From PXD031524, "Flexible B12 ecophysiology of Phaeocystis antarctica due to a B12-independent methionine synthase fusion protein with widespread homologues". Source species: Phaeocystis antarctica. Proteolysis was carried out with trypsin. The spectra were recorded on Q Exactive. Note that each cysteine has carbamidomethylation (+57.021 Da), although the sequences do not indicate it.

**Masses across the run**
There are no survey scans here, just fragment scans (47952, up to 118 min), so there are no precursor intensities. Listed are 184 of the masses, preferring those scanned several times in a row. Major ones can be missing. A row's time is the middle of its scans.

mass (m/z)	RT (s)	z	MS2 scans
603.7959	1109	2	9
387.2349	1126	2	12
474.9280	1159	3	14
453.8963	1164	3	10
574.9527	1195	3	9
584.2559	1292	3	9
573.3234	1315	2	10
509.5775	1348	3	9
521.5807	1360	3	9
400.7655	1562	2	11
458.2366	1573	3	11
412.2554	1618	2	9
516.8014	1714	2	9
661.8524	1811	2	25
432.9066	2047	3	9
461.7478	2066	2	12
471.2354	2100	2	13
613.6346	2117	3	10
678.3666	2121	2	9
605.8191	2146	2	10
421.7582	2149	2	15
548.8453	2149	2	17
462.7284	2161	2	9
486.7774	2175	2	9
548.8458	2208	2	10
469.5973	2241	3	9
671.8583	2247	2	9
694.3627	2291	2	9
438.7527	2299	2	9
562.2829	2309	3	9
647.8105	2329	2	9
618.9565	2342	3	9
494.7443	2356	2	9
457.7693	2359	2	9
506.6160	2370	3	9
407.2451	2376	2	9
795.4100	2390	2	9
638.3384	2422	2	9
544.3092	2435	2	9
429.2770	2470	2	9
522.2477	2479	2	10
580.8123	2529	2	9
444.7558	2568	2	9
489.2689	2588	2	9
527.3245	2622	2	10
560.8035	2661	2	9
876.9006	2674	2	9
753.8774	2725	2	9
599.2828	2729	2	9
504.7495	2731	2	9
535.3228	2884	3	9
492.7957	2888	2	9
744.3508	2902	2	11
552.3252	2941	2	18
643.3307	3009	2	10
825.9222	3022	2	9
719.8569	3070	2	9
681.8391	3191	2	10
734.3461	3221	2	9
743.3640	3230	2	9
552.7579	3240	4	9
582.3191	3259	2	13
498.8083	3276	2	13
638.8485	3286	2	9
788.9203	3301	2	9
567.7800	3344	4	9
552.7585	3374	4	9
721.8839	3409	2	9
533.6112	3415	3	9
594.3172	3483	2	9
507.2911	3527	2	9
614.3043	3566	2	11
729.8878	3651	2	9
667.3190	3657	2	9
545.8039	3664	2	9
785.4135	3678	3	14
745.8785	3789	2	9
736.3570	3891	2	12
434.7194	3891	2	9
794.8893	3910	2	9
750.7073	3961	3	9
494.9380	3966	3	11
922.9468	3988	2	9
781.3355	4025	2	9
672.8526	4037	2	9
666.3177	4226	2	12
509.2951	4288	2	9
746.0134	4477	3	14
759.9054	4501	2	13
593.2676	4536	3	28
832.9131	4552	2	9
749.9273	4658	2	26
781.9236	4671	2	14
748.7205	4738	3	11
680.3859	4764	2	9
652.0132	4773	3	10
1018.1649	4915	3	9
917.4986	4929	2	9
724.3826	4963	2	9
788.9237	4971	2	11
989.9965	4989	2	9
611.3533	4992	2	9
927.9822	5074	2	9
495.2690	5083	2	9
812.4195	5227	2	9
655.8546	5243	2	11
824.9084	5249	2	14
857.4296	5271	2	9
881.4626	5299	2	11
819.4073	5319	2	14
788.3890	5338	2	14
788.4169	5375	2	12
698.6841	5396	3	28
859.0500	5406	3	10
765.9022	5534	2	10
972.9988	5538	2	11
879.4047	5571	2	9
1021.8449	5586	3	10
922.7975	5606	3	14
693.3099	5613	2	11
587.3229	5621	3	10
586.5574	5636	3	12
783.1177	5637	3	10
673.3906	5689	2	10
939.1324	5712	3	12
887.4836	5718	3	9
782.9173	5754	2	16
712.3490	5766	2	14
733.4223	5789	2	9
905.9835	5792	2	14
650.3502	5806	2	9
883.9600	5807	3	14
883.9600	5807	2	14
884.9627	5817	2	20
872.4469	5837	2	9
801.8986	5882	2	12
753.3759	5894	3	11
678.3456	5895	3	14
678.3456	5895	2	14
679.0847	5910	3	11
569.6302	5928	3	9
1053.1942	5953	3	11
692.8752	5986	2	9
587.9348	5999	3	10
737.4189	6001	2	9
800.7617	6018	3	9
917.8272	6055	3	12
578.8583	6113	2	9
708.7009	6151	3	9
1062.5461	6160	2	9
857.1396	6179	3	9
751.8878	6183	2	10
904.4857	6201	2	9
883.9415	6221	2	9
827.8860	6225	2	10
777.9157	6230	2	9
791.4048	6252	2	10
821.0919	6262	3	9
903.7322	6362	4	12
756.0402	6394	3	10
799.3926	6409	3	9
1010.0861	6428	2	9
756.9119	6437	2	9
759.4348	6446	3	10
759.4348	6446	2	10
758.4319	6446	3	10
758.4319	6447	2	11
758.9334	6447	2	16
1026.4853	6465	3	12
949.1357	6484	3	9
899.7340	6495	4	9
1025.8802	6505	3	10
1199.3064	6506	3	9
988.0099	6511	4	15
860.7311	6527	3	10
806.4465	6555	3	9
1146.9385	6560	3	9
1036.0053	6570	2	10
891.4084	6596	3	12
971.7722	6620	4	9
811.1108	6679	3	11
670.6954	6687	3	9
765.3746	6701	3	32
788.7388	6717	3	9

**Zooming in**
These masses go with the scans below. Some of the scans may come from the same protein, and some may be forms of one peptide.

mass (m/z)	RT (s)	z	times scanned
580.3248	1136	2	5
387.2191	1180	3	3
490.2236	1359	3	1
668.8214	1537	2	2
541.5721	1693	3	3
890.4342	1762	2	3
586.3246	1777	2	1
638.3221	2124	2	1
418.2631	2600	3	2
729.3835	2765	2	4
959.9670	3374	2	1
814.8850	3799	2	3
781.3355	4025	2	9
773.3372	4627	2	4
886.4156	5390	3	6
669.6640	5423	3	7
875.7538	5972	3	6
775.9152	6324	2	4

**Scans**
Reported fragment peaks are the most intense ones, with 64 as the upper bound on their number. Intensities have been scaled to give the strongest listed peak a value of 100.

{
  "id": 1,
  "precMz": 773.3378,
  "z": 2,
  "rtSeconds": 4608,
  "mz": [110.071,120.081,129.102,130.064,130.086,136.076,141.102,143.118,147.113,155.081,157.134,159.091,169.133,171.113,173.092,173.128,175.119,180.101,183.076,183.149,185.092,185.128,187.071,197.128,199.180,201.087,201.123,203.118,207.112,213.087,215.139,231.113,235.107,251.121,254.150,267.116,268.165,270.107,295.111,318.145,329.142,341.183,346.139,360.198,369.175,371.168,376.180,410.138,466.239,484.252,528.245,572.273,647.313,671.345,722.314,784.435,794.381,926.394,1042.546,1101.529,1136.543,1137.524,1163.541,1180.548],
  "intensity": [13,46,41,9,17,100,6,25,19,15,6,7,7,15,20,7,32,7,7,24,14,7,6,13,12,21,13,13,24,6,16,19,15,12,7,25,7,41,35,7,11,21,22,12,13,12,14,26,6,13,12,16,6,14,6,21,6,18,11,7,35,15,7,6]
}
Plausible peptides:
1) M[Oxidation]FDPLGFNTMGGDK 90%
Ions assigned: 120.081 [F immonium]; 129.102 [y1-H2O]; 295.111 [b2]; 1136.543 [y11]; 410.138 [b3]; 267.116 [a2]; 346.139 [b3-CH4SO]; 231.113 [b2-CH4SO]; 147.113 [y1]; 926.394 [y9]; 130.086 [y1-NH3]; 376.180 [y4]; 268.165 [PLG internal]; 722.314 [y7]

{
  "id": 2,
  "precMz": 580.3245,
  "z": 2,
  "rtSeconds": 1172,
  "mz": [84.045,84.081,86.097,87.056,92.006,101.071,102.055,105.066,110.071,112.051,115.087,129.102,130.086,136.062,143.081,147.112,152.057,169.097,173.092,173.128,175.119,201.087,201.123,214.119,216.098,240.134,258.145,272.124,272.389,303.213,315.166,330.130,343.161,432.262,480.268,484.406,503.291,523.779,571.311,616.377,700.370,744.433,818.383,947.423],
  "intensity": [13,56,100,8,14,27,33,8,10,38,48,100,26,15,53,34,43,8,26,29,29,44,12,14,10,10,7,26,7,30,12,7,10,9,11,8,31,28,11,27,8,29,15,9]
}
Plausible peptides:
1) LSSQQLAEKR 99%
Ions assigned: 86.097 [L/I immonium]; 84.081 [K-NH3 immonium]; 102.055 [E immonium]; 503.291 [y4]; 303.213 [y2]; 744.433 [y6]; 175.119 [y1]; 173.128 [a2]; 523.779 [y9²⁺]; 101.071 [Q immonium]; 616.377 [y5]; 84.045 [E-H2O immonium]; 201.123 [b2]; 480.268 [y8²⁺]; 571.311 [parent-H2O²⁺]; 432.262 [y3]

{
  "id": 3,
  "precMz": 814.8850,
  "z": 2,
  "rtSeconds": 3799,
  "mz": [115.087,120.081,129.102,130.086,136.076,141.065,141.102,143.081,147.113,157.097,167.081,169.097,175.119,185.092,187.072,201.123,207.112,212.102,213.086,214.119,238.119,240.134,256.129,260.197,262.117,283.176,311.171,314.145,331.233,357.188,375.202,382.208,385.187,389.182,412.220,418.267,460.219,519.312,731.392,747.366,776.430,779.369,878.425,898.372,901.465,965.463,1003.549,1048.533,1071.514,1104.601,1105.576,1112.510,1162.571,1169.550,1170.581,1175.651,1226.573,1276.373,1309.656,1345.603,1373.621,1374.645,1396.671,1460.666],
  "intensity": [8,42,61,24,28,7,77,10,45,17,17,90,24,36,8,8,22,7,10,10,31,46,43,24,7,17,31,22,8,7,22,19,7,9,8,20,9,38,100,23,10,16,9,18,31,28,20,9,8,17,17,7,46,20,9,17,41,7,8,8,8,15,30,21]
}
Plausible peptides:
1) APSFGGFSM[Oxidation]PDTSALK 75%
Ions assigned: 731.392 [y7]; 169.097 [b2]; 141.102 [a2]; 129.102 [y1-H2O]; 1162.571 [y12-CH4SO]; 147.113 [y1]; 256.129 [b3]; 120.081 [F immonium]; 1226.573 [y12]; 519.312 [y5]; 185.092 [PS internal]; 901.465 [y9-CH4SO]; 238.119 [b3-H2O]; 1396.671 [y14-CH4SO]; 965.463 [y9]; 130.086 [y1-NH3]; 260.197 [y2]; 747.366 [y15-CH4SO²⁺]; 1460.666 [y14]; 418.267 [y4]; 1169.550 [y11]; 898.372 [b9]; 157.097 [PS-CO internal]; 167.081 [PS-H2O internal]; 779.369 [y15²⁺]; 213.086 [PD internal]; 389.182 [PSFG internal]; 1048.533 [y10-CH4SO]; 878.425 [y8]; 460.219 [b5]; 331.233 [y3]; 1373.621 [y13]; 262.117 [FGG internal]; 385.187 [b4-H2O]

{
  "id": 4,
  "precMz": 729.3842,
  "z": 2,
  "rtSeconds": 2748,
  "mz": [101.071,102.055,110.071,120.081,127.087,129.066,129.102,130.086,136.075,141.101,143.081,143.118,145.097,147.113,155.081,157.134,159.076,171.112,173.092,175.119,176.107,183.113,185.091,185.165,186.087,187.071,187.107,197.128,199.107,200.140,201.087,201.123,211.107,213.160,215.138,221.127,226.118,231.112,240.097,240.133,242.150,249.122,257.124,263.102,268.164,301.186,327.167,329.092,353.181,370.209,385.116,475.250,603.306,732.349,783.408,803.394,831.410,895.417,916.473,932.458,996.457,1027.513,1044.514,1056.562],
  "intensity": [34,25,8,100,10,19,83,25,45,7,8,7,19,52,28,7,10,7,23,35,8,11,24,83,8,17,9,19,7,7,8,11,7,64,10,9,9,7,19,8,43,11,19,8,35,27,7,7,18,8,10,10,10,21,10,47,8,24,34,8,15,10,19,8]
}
Plausible peptides:
1) ATIQQIAEQGEAAK 99%
Ions assigned: 129.102 [y1-H2O]; 147.113 [y1]; 803.394 [y8]; 268.164 [b3-H2O]; 101.071 [Q immonium]; 916.473 [y9]; 155.081 [b2-H2O]; 102.055 [E immonium]; 130.086 [y1-NH3]; 173.092 [b2]; 732.349 [y7]; 145.097 [a2]; 201.123 [y2-NH3]; 1027.513 [y10-NH3]; 603.306 [y6]; 475.250 [y5]; 370.209 [IQQ internal]; 200.140 [y2-H2O]

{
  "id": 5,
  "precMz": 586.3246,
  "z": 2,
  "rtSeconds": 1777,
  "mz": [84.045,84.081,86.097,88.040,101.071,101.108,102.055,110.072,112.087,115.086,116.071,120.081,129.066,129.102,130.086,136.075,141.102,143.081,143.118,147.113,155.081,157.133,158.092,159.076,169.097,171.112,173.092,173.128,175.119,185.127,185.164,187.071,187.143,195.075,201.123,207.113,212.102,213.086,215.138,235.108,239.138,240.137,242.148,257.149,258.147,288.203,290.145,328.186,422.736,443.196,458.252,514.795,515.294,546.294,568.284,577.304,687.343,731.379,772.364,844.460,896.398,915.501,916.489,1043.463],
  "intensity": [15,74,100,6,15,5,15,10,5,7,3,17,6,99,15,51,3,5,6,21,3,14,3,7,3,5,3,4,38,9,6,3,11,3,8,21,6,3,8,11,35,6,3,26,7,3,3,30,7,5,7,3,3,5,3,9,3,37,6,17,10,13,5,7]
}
Plausible peptides:
1) [Acetyl]-TIAIGQKQDR 99%
Ions assigned: 86.097 [L/I immonium]; 84.081 [K-NH3 immonium]; 175.119 [y1]; 731.379 [y6]; 239.138 [b2-H2O]; 328.186 [b3]; 257.149 [b2]; 844.460 [y7]; 101.071 [Q immonium]; 84.045 [Q-NH3 immonium]; 915.501 [y8]; 458.252 [y8²⁺]; 422.736 [y7²⁺]; 88.040 [D immonium]; 112.087 [R-NH3 immonium]; 101.108 [K immonium]; 546.294 [y4]; 290.145 [y2]; 158.092 [y1-NH3]; 242.148 [AIG internal]; 515.294 [y9²⁺ 13C]; 116.071 [a1]; 514.795 [y9²⁺]

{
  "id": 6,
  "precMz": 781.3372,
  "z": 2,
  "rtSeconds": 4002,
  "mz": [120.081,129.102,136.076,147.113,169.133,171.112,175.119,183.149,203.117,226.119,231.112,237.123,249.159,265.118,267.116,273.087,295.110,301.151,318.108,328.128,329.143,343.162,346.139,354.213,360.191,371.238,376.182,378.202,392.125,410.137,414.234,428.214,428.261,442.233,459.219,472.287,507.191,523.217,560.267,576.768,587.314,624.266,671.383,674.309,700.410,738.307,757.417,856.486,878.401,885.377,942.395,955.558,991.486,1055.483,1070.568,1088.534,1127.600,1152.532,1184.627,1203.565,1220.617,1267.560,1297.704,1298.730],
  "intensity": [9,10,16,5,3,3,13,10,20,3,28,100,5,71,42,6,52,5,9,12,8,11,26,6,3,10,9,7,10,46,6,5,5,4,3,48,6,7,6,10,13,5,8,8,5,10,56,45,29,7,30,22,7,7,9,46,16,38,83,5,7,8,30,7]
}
Relative to scan 1, this peptide measures about 16.00 Da heavier. The peaks in common include scan 1's b2, b3, y1 and y4. Moved by the same mass: that scan's y7 to 738.307, y9 to 942.395, y11 to 1152.532.
Plausible peptides:
1) M[Oxidation]FDPLGFNTM[Oxidation]GGDK 99%
Ions assigned: 295.110 [b2]; 410.137 [b3]; 1088.534 [y11-CH4SO]; 267.116 [a2]; 1152.532 [y11]; 942.395 [y9]; 878.401 [y9-CH4SO]; 231.112 [b2-CH4SO]; 346.139 [b3-CH4SO]; 738.307 [y7]; 129.102 [y1-H2O]; 576.768 [y11²⁺]; 392.125 [b3-H2O]; 120.081 [F immonium]; 376.182 [y4]; 674.309 [y7-CH4SO]; 1267.560 [y12]; 991.486 [y10-CH4SO]; 1055.483 [y10]; 523.217 [y5]; 885.377 [y8]; 507.191 [b4]; 560.267 [y6-CH4SO]; 1203.565 [y12-CH4SO]; 301.151 [y3-H2O]; 147.113 [y1]; 624.266 [y6]; 459.219 [y5-CH4SO]
Probably co-isolated: TYIGGDVVGIDTPVR [z=2] - 175.119 [y1]; 265.118 [b2]; 371.238 [y3]; 378.202 [b3]; 472.287 [y4]; 587.314 [y5]; 757.417 [y7]; 856.486 [y8]; 955.558 [y9]; 1127.600 [y11]; 1184.627 [y12]; 1297.704 [y13]

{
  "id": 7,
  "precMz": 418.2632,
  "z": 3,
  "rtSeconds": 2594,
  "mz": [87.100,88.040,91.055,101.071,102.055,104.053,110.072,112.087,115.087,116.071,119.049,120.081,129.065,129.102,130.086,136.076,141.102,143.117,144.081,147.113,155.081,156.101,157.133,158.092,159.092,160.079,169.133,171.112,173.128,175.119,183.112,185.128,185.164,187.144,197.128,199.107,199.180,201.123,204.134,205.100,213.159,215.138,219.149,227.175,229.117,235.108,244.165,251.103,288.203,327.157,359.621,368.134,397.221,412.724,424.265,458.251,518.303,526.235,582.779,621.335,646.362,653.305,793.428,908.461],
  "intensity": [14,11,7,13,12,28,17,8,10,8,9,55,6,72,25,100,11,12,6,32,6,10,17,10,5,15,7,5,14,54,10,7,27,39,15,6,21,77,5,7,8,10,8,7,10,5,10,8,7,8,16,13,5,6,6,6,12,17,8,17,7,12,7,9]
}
Plausible peptides: unknown

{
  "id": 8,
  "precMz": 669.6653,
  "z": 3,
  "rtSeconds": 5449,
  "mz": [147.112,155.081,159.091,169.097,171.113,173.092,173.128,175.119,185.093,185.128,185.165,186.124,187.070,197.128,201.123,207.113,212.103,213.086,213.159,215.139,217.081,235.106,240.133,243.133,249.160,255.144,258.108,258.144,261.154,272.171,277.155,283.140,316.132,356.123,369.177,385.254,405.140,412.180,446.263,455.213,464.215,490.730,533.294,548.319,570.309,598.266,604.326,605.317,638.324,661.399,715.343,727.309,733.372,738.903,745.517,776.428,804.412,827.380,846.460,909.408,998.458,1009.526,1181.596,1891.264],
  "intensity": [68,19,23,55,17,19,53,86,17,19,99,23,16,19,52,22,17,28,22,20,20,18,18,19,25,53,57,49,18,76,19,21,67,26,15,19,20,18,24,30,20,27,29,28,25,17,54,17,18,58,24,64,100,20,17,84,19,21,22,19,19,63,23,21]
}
Plausible peptides:
1) PAM[Oxidation]PANEVTAYLEASGLEK 99%
Ions assigned: 733.372 [y7]; 147.112 [y1]; 316.132 [b3]; 727.309 [b7]; 1009.526 [y9]; 169.097 [b2]; 604.326 [y6]; 258.144 [y2-H2O]; 533.294 [y5]; 446.263 [y4]; 1181.596 [y11]; 846.460 [y8]; 283.140 [PAN internal]; 998.458 [b10]; 909.408 [b9-H2O]; 412.180 [PANE internal]; 598.266 [b6]

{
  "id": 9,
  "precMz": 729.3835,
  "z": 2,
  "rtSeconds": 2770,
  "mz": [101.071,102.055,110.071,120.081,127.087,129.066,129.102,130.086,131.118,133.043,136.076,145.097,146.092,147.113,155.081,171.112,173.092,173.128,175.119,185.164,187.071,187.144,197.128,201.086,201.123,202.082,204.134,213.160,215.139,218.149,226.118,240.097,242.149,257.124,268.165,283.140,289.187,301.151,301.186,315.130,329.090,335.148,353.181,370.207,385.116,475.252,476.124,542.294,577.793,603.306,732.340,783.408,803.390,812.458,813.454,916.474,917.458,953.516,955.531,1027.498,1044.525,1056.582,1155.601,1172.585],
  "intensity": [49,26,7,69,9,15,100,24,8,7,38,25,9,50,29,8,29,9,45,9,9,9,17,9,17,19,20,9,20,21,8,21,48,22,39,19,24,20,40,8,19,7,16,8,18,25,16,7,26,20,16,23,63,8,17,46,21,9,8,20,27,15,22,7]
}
The same precursor as scan 4 and at about the same time. The peaks in common include that scan's b2, y1, y5, y6, y7, y8 and y9.
Plausible peptides:
1) ATIQQIAEQGEAAK 99%
Ions assigned: 129.102 [y1-H2O]; 803.390 [y8]; 147.113 [y1]; 101.071 [Q immonium]; 916.474 [y9]; 268.165 [b3-H2O]; 155.081 [b2-H2O]; 173.092 [b2]; 1044.525 [y10]; 102.055 [E immonium]; 577.793 [y11-H2O²⁺]; 475.252 [y5]; 145.097 [a2]; 130.086 [y1-NH3]; 289.187 [y3]; 218.149 [y2]; 1027.498 [y10-NH3]; 603.306 [y6]; 201.123 [y2-NH3]; 732.340 [y7]; 370.207 [IQQ internal]; 315.130 [EQG internal]; 542.294 [b5]; 1172.585 [y11]

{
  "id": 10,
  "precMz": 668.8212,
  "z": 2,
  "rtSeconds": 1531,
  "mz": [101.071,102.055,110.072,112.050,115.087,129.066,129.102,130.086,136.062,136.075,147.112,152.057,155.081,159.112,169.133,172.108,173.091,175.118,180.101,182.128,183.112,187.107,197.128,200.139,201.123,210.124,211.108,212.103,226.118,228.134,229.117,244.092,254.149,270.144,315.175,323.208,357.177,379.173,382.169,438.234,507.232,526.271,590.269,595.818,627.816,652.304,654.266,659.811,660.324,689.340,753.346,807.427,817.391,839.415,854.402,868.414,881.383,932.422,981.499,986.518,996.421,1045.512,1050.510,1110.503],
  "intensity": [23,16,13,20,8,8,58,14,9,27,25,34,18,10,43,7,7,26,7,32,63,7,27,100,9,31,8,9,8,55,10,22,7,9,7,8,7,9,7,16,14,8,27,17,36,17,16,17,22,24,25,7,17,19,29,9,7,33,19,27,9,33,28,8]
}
Plausible peptides:
1) QVIDQVM[Oxidation]QGM[Oxidation]R 99%
Ions assigned: 200.139 [a2]; 228.134 [b2]; 932.422 [y8-CH4SO]; 1045.512 [y9-CH4SO]; 210.124 [b2-H2O]; 590.269 [y5-CH4SO]; 175.118 [y1]; 753.346 [y6]; 689.340 [y6-CH4SO]; 101.071 [a1]; 817.391 [y7-CH4SO]; 659.811 [parent-H2O²⁺]; 438.234 [b4-H2O]; 654.266 [y5]; 507.232 [y4]; 996.421 [y8]; 379.173 [y3]; 211.108 [b2-NH3]; 323.208 [b3-H2O]; 881.383 [y7]; 315.175 [y3-CH4SO]; 357.177 [IDQ internal]

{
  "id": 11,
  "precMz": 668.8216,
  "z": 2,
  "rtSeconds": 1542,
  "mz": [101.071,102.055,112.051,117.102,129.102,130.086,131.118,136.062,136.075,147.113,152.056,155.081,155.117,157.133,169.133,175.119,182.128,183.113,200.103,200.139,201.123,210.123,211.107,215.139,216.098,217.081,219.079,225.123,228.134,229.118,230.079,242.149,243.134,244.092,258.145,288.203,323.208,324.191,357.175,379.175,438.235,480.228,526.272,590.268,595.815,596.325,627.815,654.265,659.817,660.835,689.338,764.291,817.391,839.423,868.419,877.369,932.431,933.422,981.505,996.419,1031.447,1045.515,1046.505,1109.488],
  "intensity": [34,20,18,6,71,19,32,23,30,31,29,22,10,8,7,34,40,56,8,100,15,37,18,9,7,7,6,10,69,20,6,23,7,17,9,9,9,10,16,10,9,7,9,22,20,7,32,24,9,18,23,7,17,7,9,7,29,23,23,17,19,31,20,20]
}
Same precursor as scan 10 and at about the same time. Recurring here: that scan's b2, y1, y3, y5 and y8.
Plausible peptides:
1) QVIDQVM[Oxidation]QGM[Oxidation]R 99%
Ions assigned: 200.139 [a2]; 228.134 [b2]; 210.123 [b2-H2O]; 101.071 [a1]; 175.119 [y1]; 654.265 [y5]; 689.338 [y6-CH4SO]; 590.268 [y5-CH4SO]; 1109.488 [y9]; 211.107 [b2-NH3]; 996.419 [y8]; 817.391 [y7-CH4SO]; 357.175 [IDQ internal]; 324.191 [b3-NH3]; 379.175 [y3]; 438.235 [b4-H2O]; 323.208 [b3-H2O]; 659.817 [parent-H2O²⁺]

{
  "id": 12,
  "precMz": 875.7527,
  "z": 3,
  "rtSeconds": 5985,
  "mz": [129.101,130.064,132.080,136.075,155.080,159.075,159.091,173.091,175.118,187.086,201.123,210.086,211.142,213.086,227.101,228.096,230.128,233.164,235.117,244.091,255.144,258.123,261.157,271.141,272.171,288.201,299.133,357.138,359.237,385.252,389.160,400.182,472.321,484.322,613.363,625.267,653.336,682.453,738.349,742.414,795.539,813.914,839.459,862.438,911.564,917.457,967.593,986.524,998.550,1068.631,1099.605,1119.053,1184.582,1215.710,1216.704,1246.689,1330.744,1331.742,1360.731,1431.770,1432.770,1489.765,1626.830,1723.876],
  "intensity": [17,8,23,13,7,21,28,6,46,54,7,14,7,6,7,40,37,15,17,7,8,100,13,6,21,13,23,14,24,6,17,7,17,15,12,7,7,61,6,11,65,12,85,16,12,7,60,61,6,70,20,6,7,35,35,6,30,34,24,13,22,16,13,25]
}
Plausible peptides:
1) AWMAAQDQPHENFIFPEEVLPR 99%
Ions assigned: 258.123 [b2]; 839.459 [y7]; 986.524 [y8]; 175.118 [y1]; 230.128 [a2]; 159.091 [W immonium]; 1723.876 [y14]; 1360.731 [y11]; 272.171 [y2]; 1099.605 [y9]; 235.117 [PH internal]; 389.160 [b3]; 862.438 [y14²⁺]; 1489.765 [y12]; 233.164 [FI-CO internal]; 484.322 [y4]; 261.157 [FI internal]; 1626.830 [y13]; 813.914 [y13²⁺]; 613.363 [y5]; 742.414 [y6]; 255.144 [y2-NH3]; 244.091 [QD internal]; 1184.582 [y20²⁺]; 917.457 [y15-H2O²⁺]; 211.142 [LP internal]; 227.101 [PE internal]; 625.267 [PHENF internal]; 385.252 [y3]; 1246.689 [y10]; 738.349 [PHENFI internal]; 271.141 [AAQ internal]; 1119.053 [y19²⁺]

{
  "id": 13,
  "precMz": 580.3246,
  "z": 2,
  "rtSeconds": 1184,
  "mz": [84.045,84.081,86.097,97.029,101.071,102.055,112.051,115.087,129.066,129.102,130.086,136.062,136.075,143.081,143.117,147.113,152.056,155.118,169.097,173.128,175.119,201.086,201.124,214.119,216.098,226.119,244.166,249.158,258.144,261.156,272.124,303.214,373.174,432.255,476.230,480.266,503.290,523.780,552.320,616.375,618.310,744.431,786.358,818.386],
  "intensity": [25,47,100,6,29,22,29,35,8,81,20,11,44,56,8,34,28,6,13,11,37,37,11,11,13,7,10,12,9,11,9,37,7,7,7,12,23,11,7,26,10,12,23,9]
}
Same precursor as scan 2 and at about the same time. Shared peaks include that scan's y1, y2, y3, y4, y5, y6, y8²⁺ and y9²⁺.
Plausible peptides:
1) LSSQQLAEKR 99%
Ions assigned: 86.097 [L/I immonium]; 84.081 [K-NH3 immonium]; 303.214 [y2]; 175.119 [y1]; 101.071 [Q immonium]; 616.375 [y5]; 84.045 [E-H2O immonium]; 503.290 [y4]; 102.055 [E immonium]; 480.266 [y8²⁺]; 744.431 [y6]; 523.780 [y9²⁺]; 201.124 [b2]; 173.128 [a2]; 432.255 [y3]

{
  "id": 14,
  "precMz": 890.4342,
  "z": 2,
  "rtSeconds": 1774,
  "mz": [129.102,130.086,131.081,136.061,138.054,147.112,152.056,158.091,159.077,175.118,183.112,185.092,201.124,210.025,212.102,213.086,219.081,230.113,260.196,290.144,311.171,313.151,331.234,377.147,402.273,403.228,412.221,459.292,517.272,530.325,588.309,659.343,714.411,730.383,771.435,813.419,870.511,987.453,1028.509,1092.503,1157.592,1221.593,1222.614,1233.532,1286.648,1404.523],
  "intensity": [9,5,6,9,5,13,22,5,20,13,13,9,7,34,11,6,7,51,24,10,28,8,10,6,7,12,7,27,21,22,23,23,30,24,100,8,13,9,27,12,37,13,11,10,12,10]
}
Plausible peptides:
1) VTQTEGM[Oxidation]M[Oxidation]VGPSAGAAIK 99%
Ions assigned: 771.435 [y9]; 230.113 [TQ internal]; 1157.592 [y13-CH4SO]; 714.411 [y8]; 311.171 [b3-H2O]; 459.292 [y5]; 260.196 [y2]; 530.325 [y6]; 159.077 [SA internal]; 183.112 [b2-H2O]; 147.112 [y1]; 1221.593 [y13]; 870.511 [y10]; 212.102 [TQ-H2O internal]; 331.234 [y3]; 129.102 [y1-H2O]; 185.092 [PS internal]; 313.151 [GPSA internal]; 201.124 [b2]; 402.273 [y4]; 412.221 [b4-H2O]; 131.081 [SA-CO internal]; 130.086 [y1-NH3]

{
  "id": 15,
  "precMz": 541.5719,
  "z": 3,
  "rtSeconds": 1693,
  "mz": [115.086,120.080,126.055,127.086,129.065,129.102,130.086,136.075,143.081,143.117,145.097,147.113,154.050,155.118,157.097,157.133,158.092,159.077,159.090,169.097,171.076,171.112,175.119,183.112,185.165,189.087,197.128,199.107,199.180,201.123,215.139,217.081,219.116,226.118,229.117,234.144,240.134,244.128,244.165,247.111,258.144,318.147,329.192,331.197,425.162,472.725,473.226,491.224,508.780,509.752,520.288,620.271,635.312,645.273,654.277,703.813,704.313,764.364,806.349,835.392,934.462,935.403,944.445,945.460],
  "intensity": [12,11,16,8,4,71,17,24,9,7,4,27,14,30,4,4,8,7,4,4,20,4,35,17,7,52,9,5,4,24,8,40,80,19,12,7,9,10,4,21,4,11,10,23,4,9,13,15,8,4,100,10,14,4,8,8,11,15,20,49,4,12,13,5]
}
Plausible peptides:
1) SEVEDKEWECPSK 99%
Ions assigned: 129.102 [y1-H2O]; 189.087 [a2]; 217.081 [b2]; 147.113 [y1]; 331.197 [y3]; 806.349 [y6]; 130.086 [y1-NH3]; 491.224 [y4]; 704.313 [y11²⁺ 13C]; 620.271 [y5]; 654.277 [y10²⁺]; 703.813 [y11²⁺]; 234.144 [y2]; 157.097 [y3-H2O²⁺]; 159.090 [W immonium]; 645.273 [y10-H2O²⁺]

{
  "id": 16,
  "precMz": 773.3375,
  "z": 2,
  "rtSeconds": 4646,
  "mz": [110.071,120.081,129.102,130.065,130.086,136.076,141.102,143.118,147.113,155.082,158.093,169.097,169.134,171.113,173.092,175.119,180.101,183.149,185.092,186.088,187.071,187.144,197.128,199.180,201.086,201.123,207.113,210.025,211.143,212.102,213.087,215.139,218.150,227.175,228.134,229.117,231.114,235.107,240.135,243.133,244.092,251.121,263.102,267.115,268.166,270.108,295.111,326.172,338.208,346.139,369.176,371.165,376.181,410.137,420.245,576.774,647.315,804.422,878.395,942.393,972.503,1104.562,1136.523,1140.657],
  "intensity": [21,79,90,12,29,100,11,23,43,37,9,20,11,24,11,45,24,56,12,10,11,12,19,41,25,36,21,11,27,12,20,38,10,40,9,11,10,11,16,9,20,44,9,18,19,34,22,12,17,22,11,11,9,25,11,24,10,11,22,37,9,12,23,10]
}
The same precursor as scan 1. Shared peaks include scan 1's b2, b3, y1, y4 and y11.
Plausible peptides:
1) M[Oxidation]FDPLGFNTMGGDK 60%
2) MFDPLGFNTM[Oxidation]GGDK 30%
Ions assigned, taking the likeliest candidate: 129.102 [y1-H2O]; 120.081 [F immonium]; 147.113 [y1]; 130.086 [y1-NH3]; 410.137 [b3]; 1136.523 [y11]; 346.139 [b3-CH4SO]; 295.111 [b2]; 267.115 [a2]; 231.114 [b2-CH4SO]; 376.181 [y4]

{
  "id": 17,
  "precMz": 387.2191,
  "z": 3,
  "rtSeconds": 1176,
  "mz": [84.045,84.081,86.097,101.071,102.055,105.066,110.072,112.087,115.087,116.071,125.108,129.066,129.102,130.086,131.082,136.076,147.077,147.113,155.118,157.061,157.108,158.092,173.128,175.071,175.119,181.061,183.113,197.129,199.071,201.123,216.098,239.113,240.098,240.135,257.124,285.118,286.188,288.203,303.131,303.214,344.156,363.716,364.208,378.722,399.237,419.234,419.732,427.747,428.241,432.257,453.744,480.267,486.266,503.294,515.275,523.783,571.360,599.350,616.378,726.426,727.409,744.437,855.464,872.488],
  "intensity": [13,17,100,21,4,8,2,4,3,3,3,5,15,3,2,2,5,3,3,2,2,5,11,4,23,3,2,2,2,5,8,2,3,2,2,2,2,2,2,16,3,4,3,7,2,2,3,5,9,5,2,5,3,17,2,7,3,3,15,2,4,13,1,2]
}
Same neutral mass as scan 13, in a different charge state and at about the same time. The peaks in common include that scan's y1, y2, y3, y4, y5, y6, y8²⁺ and y9²⁺.
Plausible peptides:
1) LSSQQLAEKR 99%
Ions assigned: 86.097 [L/I immonium]; 175.119 [y1]; 101.071 [Q immonium]; 503.294 [y4]; 84.081 [K-NH3 immonium]; 303.214 [y2]; 616.378 [y5]; 84.045 [E-H2O immonium]; 744.437 [y6]; 173.128 [a2]; 428.241 [y7-NH3²⁺]; 216.098 [SQ internal]; 523.783 [y9²⁺]; 147.077 [SS-CO internal]; 480.267 [y8²⁺]; 201.123 [b2]; 432.257 [y3]; 427.747 [y7-H2O²⁺]; 158.092 [y1-NH3]; 727.409 [y6-NH3]; 112.087 [R-NH3 immonium]; 102.055 [E immonium]; 175.071 [SS internal]; 363.716 [y6-H2O²⁺]; 364.208 [y6-NH3²⁺]; 486.266 [y4-NH3]; 599.350 [y5-NH3]; 344.156 [SQQ internal]; 157.061 [SS-H2O internal]; 285.118 [SSQ-H2O internal]; 515.275 [y9-NH3²⁺]; 157.108 [y1-H2O]; 257.124 [QQ internal]; 183.113 [b2-H2O]; 872.488 [y7]; 303.131 [SSQ internal]; 726.426 [y6-H2O]; 286.188 [y2-NH3]; 855.464 [y7-NH3]

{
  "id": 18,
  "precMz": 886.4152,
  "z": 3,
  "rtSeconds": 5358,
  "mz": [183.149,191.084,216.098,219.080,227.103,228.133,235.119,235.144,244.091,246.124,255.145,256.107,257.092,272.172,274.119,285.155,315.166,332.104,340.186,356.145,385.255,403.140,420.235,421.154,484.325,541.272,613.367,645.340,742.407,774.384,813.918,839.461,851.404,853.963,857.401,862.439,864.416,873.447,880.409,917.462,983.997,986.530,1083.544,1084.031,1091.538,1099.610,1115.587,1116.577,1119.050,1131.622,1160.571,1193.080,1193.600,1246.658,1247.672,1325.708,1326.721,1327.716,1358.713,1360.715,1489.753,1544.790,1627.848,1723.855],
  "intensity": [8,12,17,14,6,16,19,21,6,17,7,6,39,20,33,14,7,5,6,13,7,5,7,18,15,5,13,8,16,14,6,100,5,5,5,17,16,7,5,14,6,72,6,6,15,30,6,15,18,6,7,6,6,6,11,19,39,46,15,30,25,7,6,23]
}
Plausible peptides:
1) AW[Oxidation]M[Oxidation]AAQDQPHENFIFPEEVLPR 40%
Ions assigned: 839.461 [y7]; 986.530 [y8]; 274.119 [b2]; 1099.610 [y9]; 1360.715 [y11]; 1489.753 [y12]; 1723.855 [y14]; 272.172 [y2]; 235.119 [PH internal]; 1119.050 [y19²⁺]; 421.154 [b3]; 246.124 [a2]; 216.098 [QD-CO internal]; 862.439 [y14²⁺]; 742.407 [y6]; 484.325 [y4]; 917.462 [y15-H2O²⁺]; 219.080 [M[Oxidation]A internal]; 613.367 [y5]; 356.145 [PEE internal]; 191.084 [M[Oxidation]A-CO internal]; 420.235 [y7²⁺]; 385.255 [y3]; 255.145 [y2-NH3]; 256.107 [b2-H2O]; 1083.544 [y18²⁺]; 227.103 [PE internal]; 244.091 [QD internal]; 813.918 [y13²⁺]; 983.997 [y16²⁺]; 880.409 [parent-H2O³⁺]; 403.140 [b3-H2O]

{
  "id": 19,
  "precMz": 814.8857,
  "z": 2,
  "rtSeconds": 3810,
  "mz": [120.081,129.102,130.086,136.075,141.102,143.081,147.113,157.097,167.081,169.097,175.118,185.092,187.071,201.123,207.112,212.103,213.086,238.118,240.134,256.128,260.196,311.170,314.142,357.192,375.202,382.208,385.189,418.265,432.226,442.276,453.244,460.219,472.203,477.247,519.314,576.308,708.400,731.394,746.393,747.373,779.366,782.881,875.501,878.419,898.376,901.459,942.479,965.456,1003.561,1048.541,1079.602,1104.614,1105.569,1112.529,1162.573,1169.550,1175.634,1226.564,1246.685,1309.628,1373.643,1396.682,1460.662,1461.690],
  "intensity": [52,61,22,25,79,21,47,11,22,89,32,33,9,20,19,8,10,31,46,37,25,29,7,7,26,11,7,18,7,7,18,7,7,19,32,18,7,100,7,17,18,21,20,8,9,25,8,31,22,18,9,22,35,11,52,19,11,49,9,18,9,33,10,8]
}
Plausible peptides:
1) APSFGGFSM[Oxidation]PDTSALK 75%
Ions assigned: 731.394 [y7]; 169.097 [b2]; 141.102 [a2]; 129.102 [y1-H2O]; 1162.573 [y12-CH4SO]; 120.081 [F immonium]; 1226.564 [y12]; 147.113 [y1]; 256.128 [b3]; 185.092 [PS internal]; 519.314 [y5]; 238.118 [b3-H2O]; 965.456 [y9]; 260.196 [y2]; 901.459 [y9-CH4SO]; 167.081 [PS-H2O internal]; 130.086 [y1-NH3]; 782.881 [parent-CH4SO²⁺]; 1169.550 [y11]; 779.366 [y15²⁺]; 418.265 [y4]; 1112.529 [y10]; 157.097 [PS-CO internal]; 1460.662 [y14]; 213.086 [PD internal]; 898.376 [b9]; 1373.643 [y13]; 878.419 [y8]; 385.189 [b4-H2O]; 460.219 [b5]; 432.226 [a5]; 472.203 [PDTSA internal]

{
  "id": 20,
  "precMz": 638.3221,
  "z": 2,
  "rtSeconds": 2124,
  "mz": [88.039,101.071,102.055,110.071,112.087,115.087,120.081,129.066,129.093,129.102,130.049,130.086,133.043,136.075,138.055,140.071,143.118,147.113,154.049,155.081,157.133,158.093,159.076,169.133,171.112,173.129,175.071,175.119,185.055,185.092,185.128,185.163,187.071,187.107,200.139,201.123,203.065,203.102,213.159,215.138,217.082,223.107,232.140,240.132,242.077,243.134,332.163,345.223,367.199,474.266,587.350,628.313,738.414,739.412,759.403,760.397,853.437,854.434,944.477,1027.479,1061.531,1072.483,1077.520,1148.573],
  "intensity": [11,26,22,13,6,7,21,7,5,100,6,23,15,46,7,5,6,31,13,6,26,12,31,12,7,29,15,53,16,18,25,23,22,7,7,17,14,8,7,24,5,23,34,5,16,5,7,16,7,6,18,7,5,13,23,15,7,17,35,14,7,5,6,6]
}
Plausible peptides:
1) LAM[Oxidation]GQGDIELGR 99%
Ions assigned: 175.119 [y1]; 944.477 [y9]; 232.140 [y2]; 157.133 [a2]; 101.071 [Q immonium]; 185.128 [b2]; 759.403 [y7]; 102.055 [E immonium]; 587.350 [y5]; 345.223 [y3]; 1027.479 [b10-NH3]; 158.093 [y1-NH3]; 88.039 [D immonium]; 332.163 [b3]; 474.266 [y4]; 112.087 [R-NH3 immonium]

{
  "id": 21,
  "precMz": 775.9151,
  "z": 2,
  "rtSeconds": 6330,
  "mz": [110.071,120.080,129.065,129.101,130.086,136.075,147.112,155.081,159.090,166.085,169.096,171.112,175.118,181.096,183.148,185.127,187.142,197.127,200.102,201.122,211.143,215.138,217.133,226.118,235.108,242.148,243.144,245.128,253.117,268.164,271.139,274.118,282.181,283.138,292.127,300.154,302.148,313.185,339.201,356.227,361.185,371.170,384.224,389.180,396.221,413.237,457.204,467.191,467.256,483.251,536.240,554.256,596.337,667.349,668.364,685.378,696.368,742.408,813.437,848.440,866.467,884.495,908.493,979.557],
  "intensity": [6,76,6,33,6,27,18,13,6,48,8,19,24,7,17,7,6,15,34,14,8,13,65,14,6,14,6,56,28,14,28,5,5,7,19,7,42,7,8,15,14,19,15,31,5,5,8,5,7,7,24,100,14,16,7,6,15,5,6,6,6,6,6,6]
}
Plausible peptides:
1) GAAALTGTAVALPFGSF 99%
Ions assigned: 554.256 [y5]; 120.080 [F immonium]; 217.133 [PF-CO internal]; 245.128 [PF internal]; 166.085 [y1]; 302.148 [PFG internal]; 200.102 [b3]; 389.180 [PFGS internal]; 271.139 [b4]; 253.117 [y2]; 536.240 [y5-H2O]; 292.127 [y3-H2O]; 171.112 [AV internal]; 183.148 [LP-CO internal]; 667.349 [y6]; 356.227 [a5]; 197.127 [LT-H2O internal]; 696.368 [b9-H2O]; 384.224 [b5]; 242.148 [AVA internal]; 215.138 [LT internal]; 211.143 [LP internal]; 457.204 [y4]; 467.256 [b6-H2O]; 185.127 [AL internal]; 866.467 [b11-H2O]; 979.557 [b12-H2O]; 187.142 [LT-CO internal]; 813.437 [b10]; 884.495 [b11]; 235.108 [y2-H2O]; 129.065 [b2]; 908.493 [y9]; 243.144 [a4]; 282.181 [ALP internal]

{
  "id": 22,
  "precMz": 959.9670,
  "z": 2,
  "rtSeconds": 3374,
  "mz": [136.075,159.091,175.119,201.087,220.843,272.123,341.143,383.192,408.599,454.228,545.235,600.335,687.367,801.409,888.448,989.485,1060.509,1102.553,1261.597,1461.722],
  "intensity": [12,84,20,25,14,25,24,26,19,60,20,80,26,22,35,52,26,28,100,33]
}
Plausible peptides:
1) EAAWSISNATSGGSPDQIK 90%
Ions assigned: 1261.597 [y13]; 159.091 [W immonium]; 600.335 [y5]; 454.228 [PDQI internal]; 989.485 [y10]; 888.448 [y9]; 1461.722 [y15]; 1060.509 [y11]; 687.367 [y6]; 201.087 [b2]; 272.123 [b3]; 341.143 [PDQ internal]; 801.409 [y8]; 545.235 [b5]

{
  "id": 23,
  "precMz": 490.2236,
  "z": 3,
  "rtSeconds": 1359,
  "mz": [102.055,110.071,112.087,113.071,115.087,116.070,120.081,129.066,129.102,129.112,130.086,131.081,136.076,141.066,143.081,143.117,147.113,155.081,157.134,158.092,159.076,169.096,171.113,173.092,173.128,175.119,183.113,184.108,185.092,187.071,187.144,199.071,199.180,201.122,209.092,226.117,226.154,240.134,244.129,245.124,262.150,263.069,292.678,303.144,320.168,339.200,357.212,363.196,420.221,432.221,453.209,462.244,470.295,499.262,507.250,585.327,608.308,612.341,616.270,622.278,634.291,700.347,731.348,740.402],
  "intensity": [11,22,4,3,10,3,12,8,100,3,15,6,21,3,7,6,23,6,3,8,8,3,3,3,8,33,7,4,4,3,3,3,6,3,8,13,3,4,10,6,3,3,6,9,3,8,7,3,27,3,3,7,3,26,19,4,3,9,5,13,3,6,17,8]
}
Plausible peptides:
1) DKLLDDM[Oxidation]DSGTSR 99%
Ions assigned: 175.119 [y1]; 420.221 [y4]; 507.250 [y5]; 622.278 [y6]; 226.117 [b2-H2O]; 244.129 [b2]; 158.092 [y1-NH3]; 339.200 [b3-H2O]; 357.212 [b3]; 700.347 [b6]; 245.124 [y2-NH3]; 112.087 [R-NH3 immonium]; 585.327 [b5]; 129.112 [R immonium]; 470.295 [b4]; 262.150 [y2]; 363.196 [y3]

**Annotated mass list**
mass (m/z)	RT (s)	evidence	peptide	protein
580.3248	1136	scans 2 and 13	LSSQQLAEKR	Uncharacterized protein (A0A7S0E4M1)
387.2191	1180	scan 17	LSSQQLAEKR	Uncharacterized protein (A0A7S0E4M1)
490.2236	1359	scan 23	DKLLDDM[Oxidation]DSGTSR	Ribosome silencing factor (A0A7S0E239)
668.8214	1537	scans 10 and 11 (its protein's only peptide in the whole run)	QVIDQVM[Oxidation]QGM[Oxidation]R	Uncharacterized protein (A0A7S0EJH6) (rests on one peptide)
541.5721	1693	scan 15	SEVEDKEWECPSK	SAM domain-containing protein (A0A7S0HZ11)
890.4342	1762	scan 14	VTQTEGM[Oxidation]M[Oxidation]VGPSAGAAIK	Tryptophan synthase beta chain-like PALP domain-containing protein (A0A7S0EPT2)
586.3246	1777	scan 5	[Acetyl]-TIAIGQKQDR	psbD
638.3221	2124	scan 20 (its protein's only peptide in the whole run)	LAM[Oxidation]GQGDIELGR	Uncharacterized protein (A0A7S0HJ35) (rests on one peptide)
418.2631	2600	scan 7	no label	-
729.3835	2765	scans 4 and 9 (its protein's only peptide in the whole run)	ATIQQIAEQGEAAK	Uncharacterized protein (A0A7S0HL76) (rests on one peptide)
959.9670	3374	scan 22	EAAWSISNATSGGSPDQIK	IBB domain-containing protein (A0A7S0HUQ3)
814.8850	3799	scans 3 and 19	APSFGGFSM[Oxidation]PDTSALK (uncertain)	-
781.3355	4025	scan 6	M[Oxidation]FDPLGFNTM[Oxidation]GGDK	Uncharacterized protein (A0A7S0E4M1)
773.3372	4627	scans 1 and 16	M[Oxidation]FDPLGFNTMGGDK	Uncharacterized protein (A0A7S0E4M1)
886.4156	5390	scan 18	AW[Oxidation]M[Oxidation]AAQDQPHENFIFPEEVLPR (only a guess)	psbD, if the peptide is right
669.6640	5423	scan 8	PAM[Oxidation]PANEVTAYLEASGLEK	Tryptophan synthase beta chain-like PALP domain-containing protein (A0A7S0EPT2)
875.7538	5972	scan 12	AWMAAQDQPHENFIFPEEVLPR	psbD
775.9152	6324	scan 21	GAAALTGTAVALPFGSF	Uncharacterized protein (A0A7S0E4M1)

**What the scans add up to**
- Scans 1, 2, 6, 13, 16, 17 and 21: 3 peptides of Uncharacterized protein (PANT1444_LOCUS3795, A0A7S0E4M1). These scans cover residues 43-56, 168-177 and 209-225 of its 225 residues.
- Scans 5 and 12: 2 peptides of Photosystem II D2 protein (psbD, G9FIC0). These scans cover residues 2-11 and 326-347 of its 351 residues. Scan 18 may belong here too.
- Scans 8 and 14: 2 peptides of Tryptophan synthase beta chain-like PALP domain-containing protein (PANT1444_LOCUS11588, A0A7S0EPT2). These scans cover residues 2-20 and 324-341 of its 406 residues.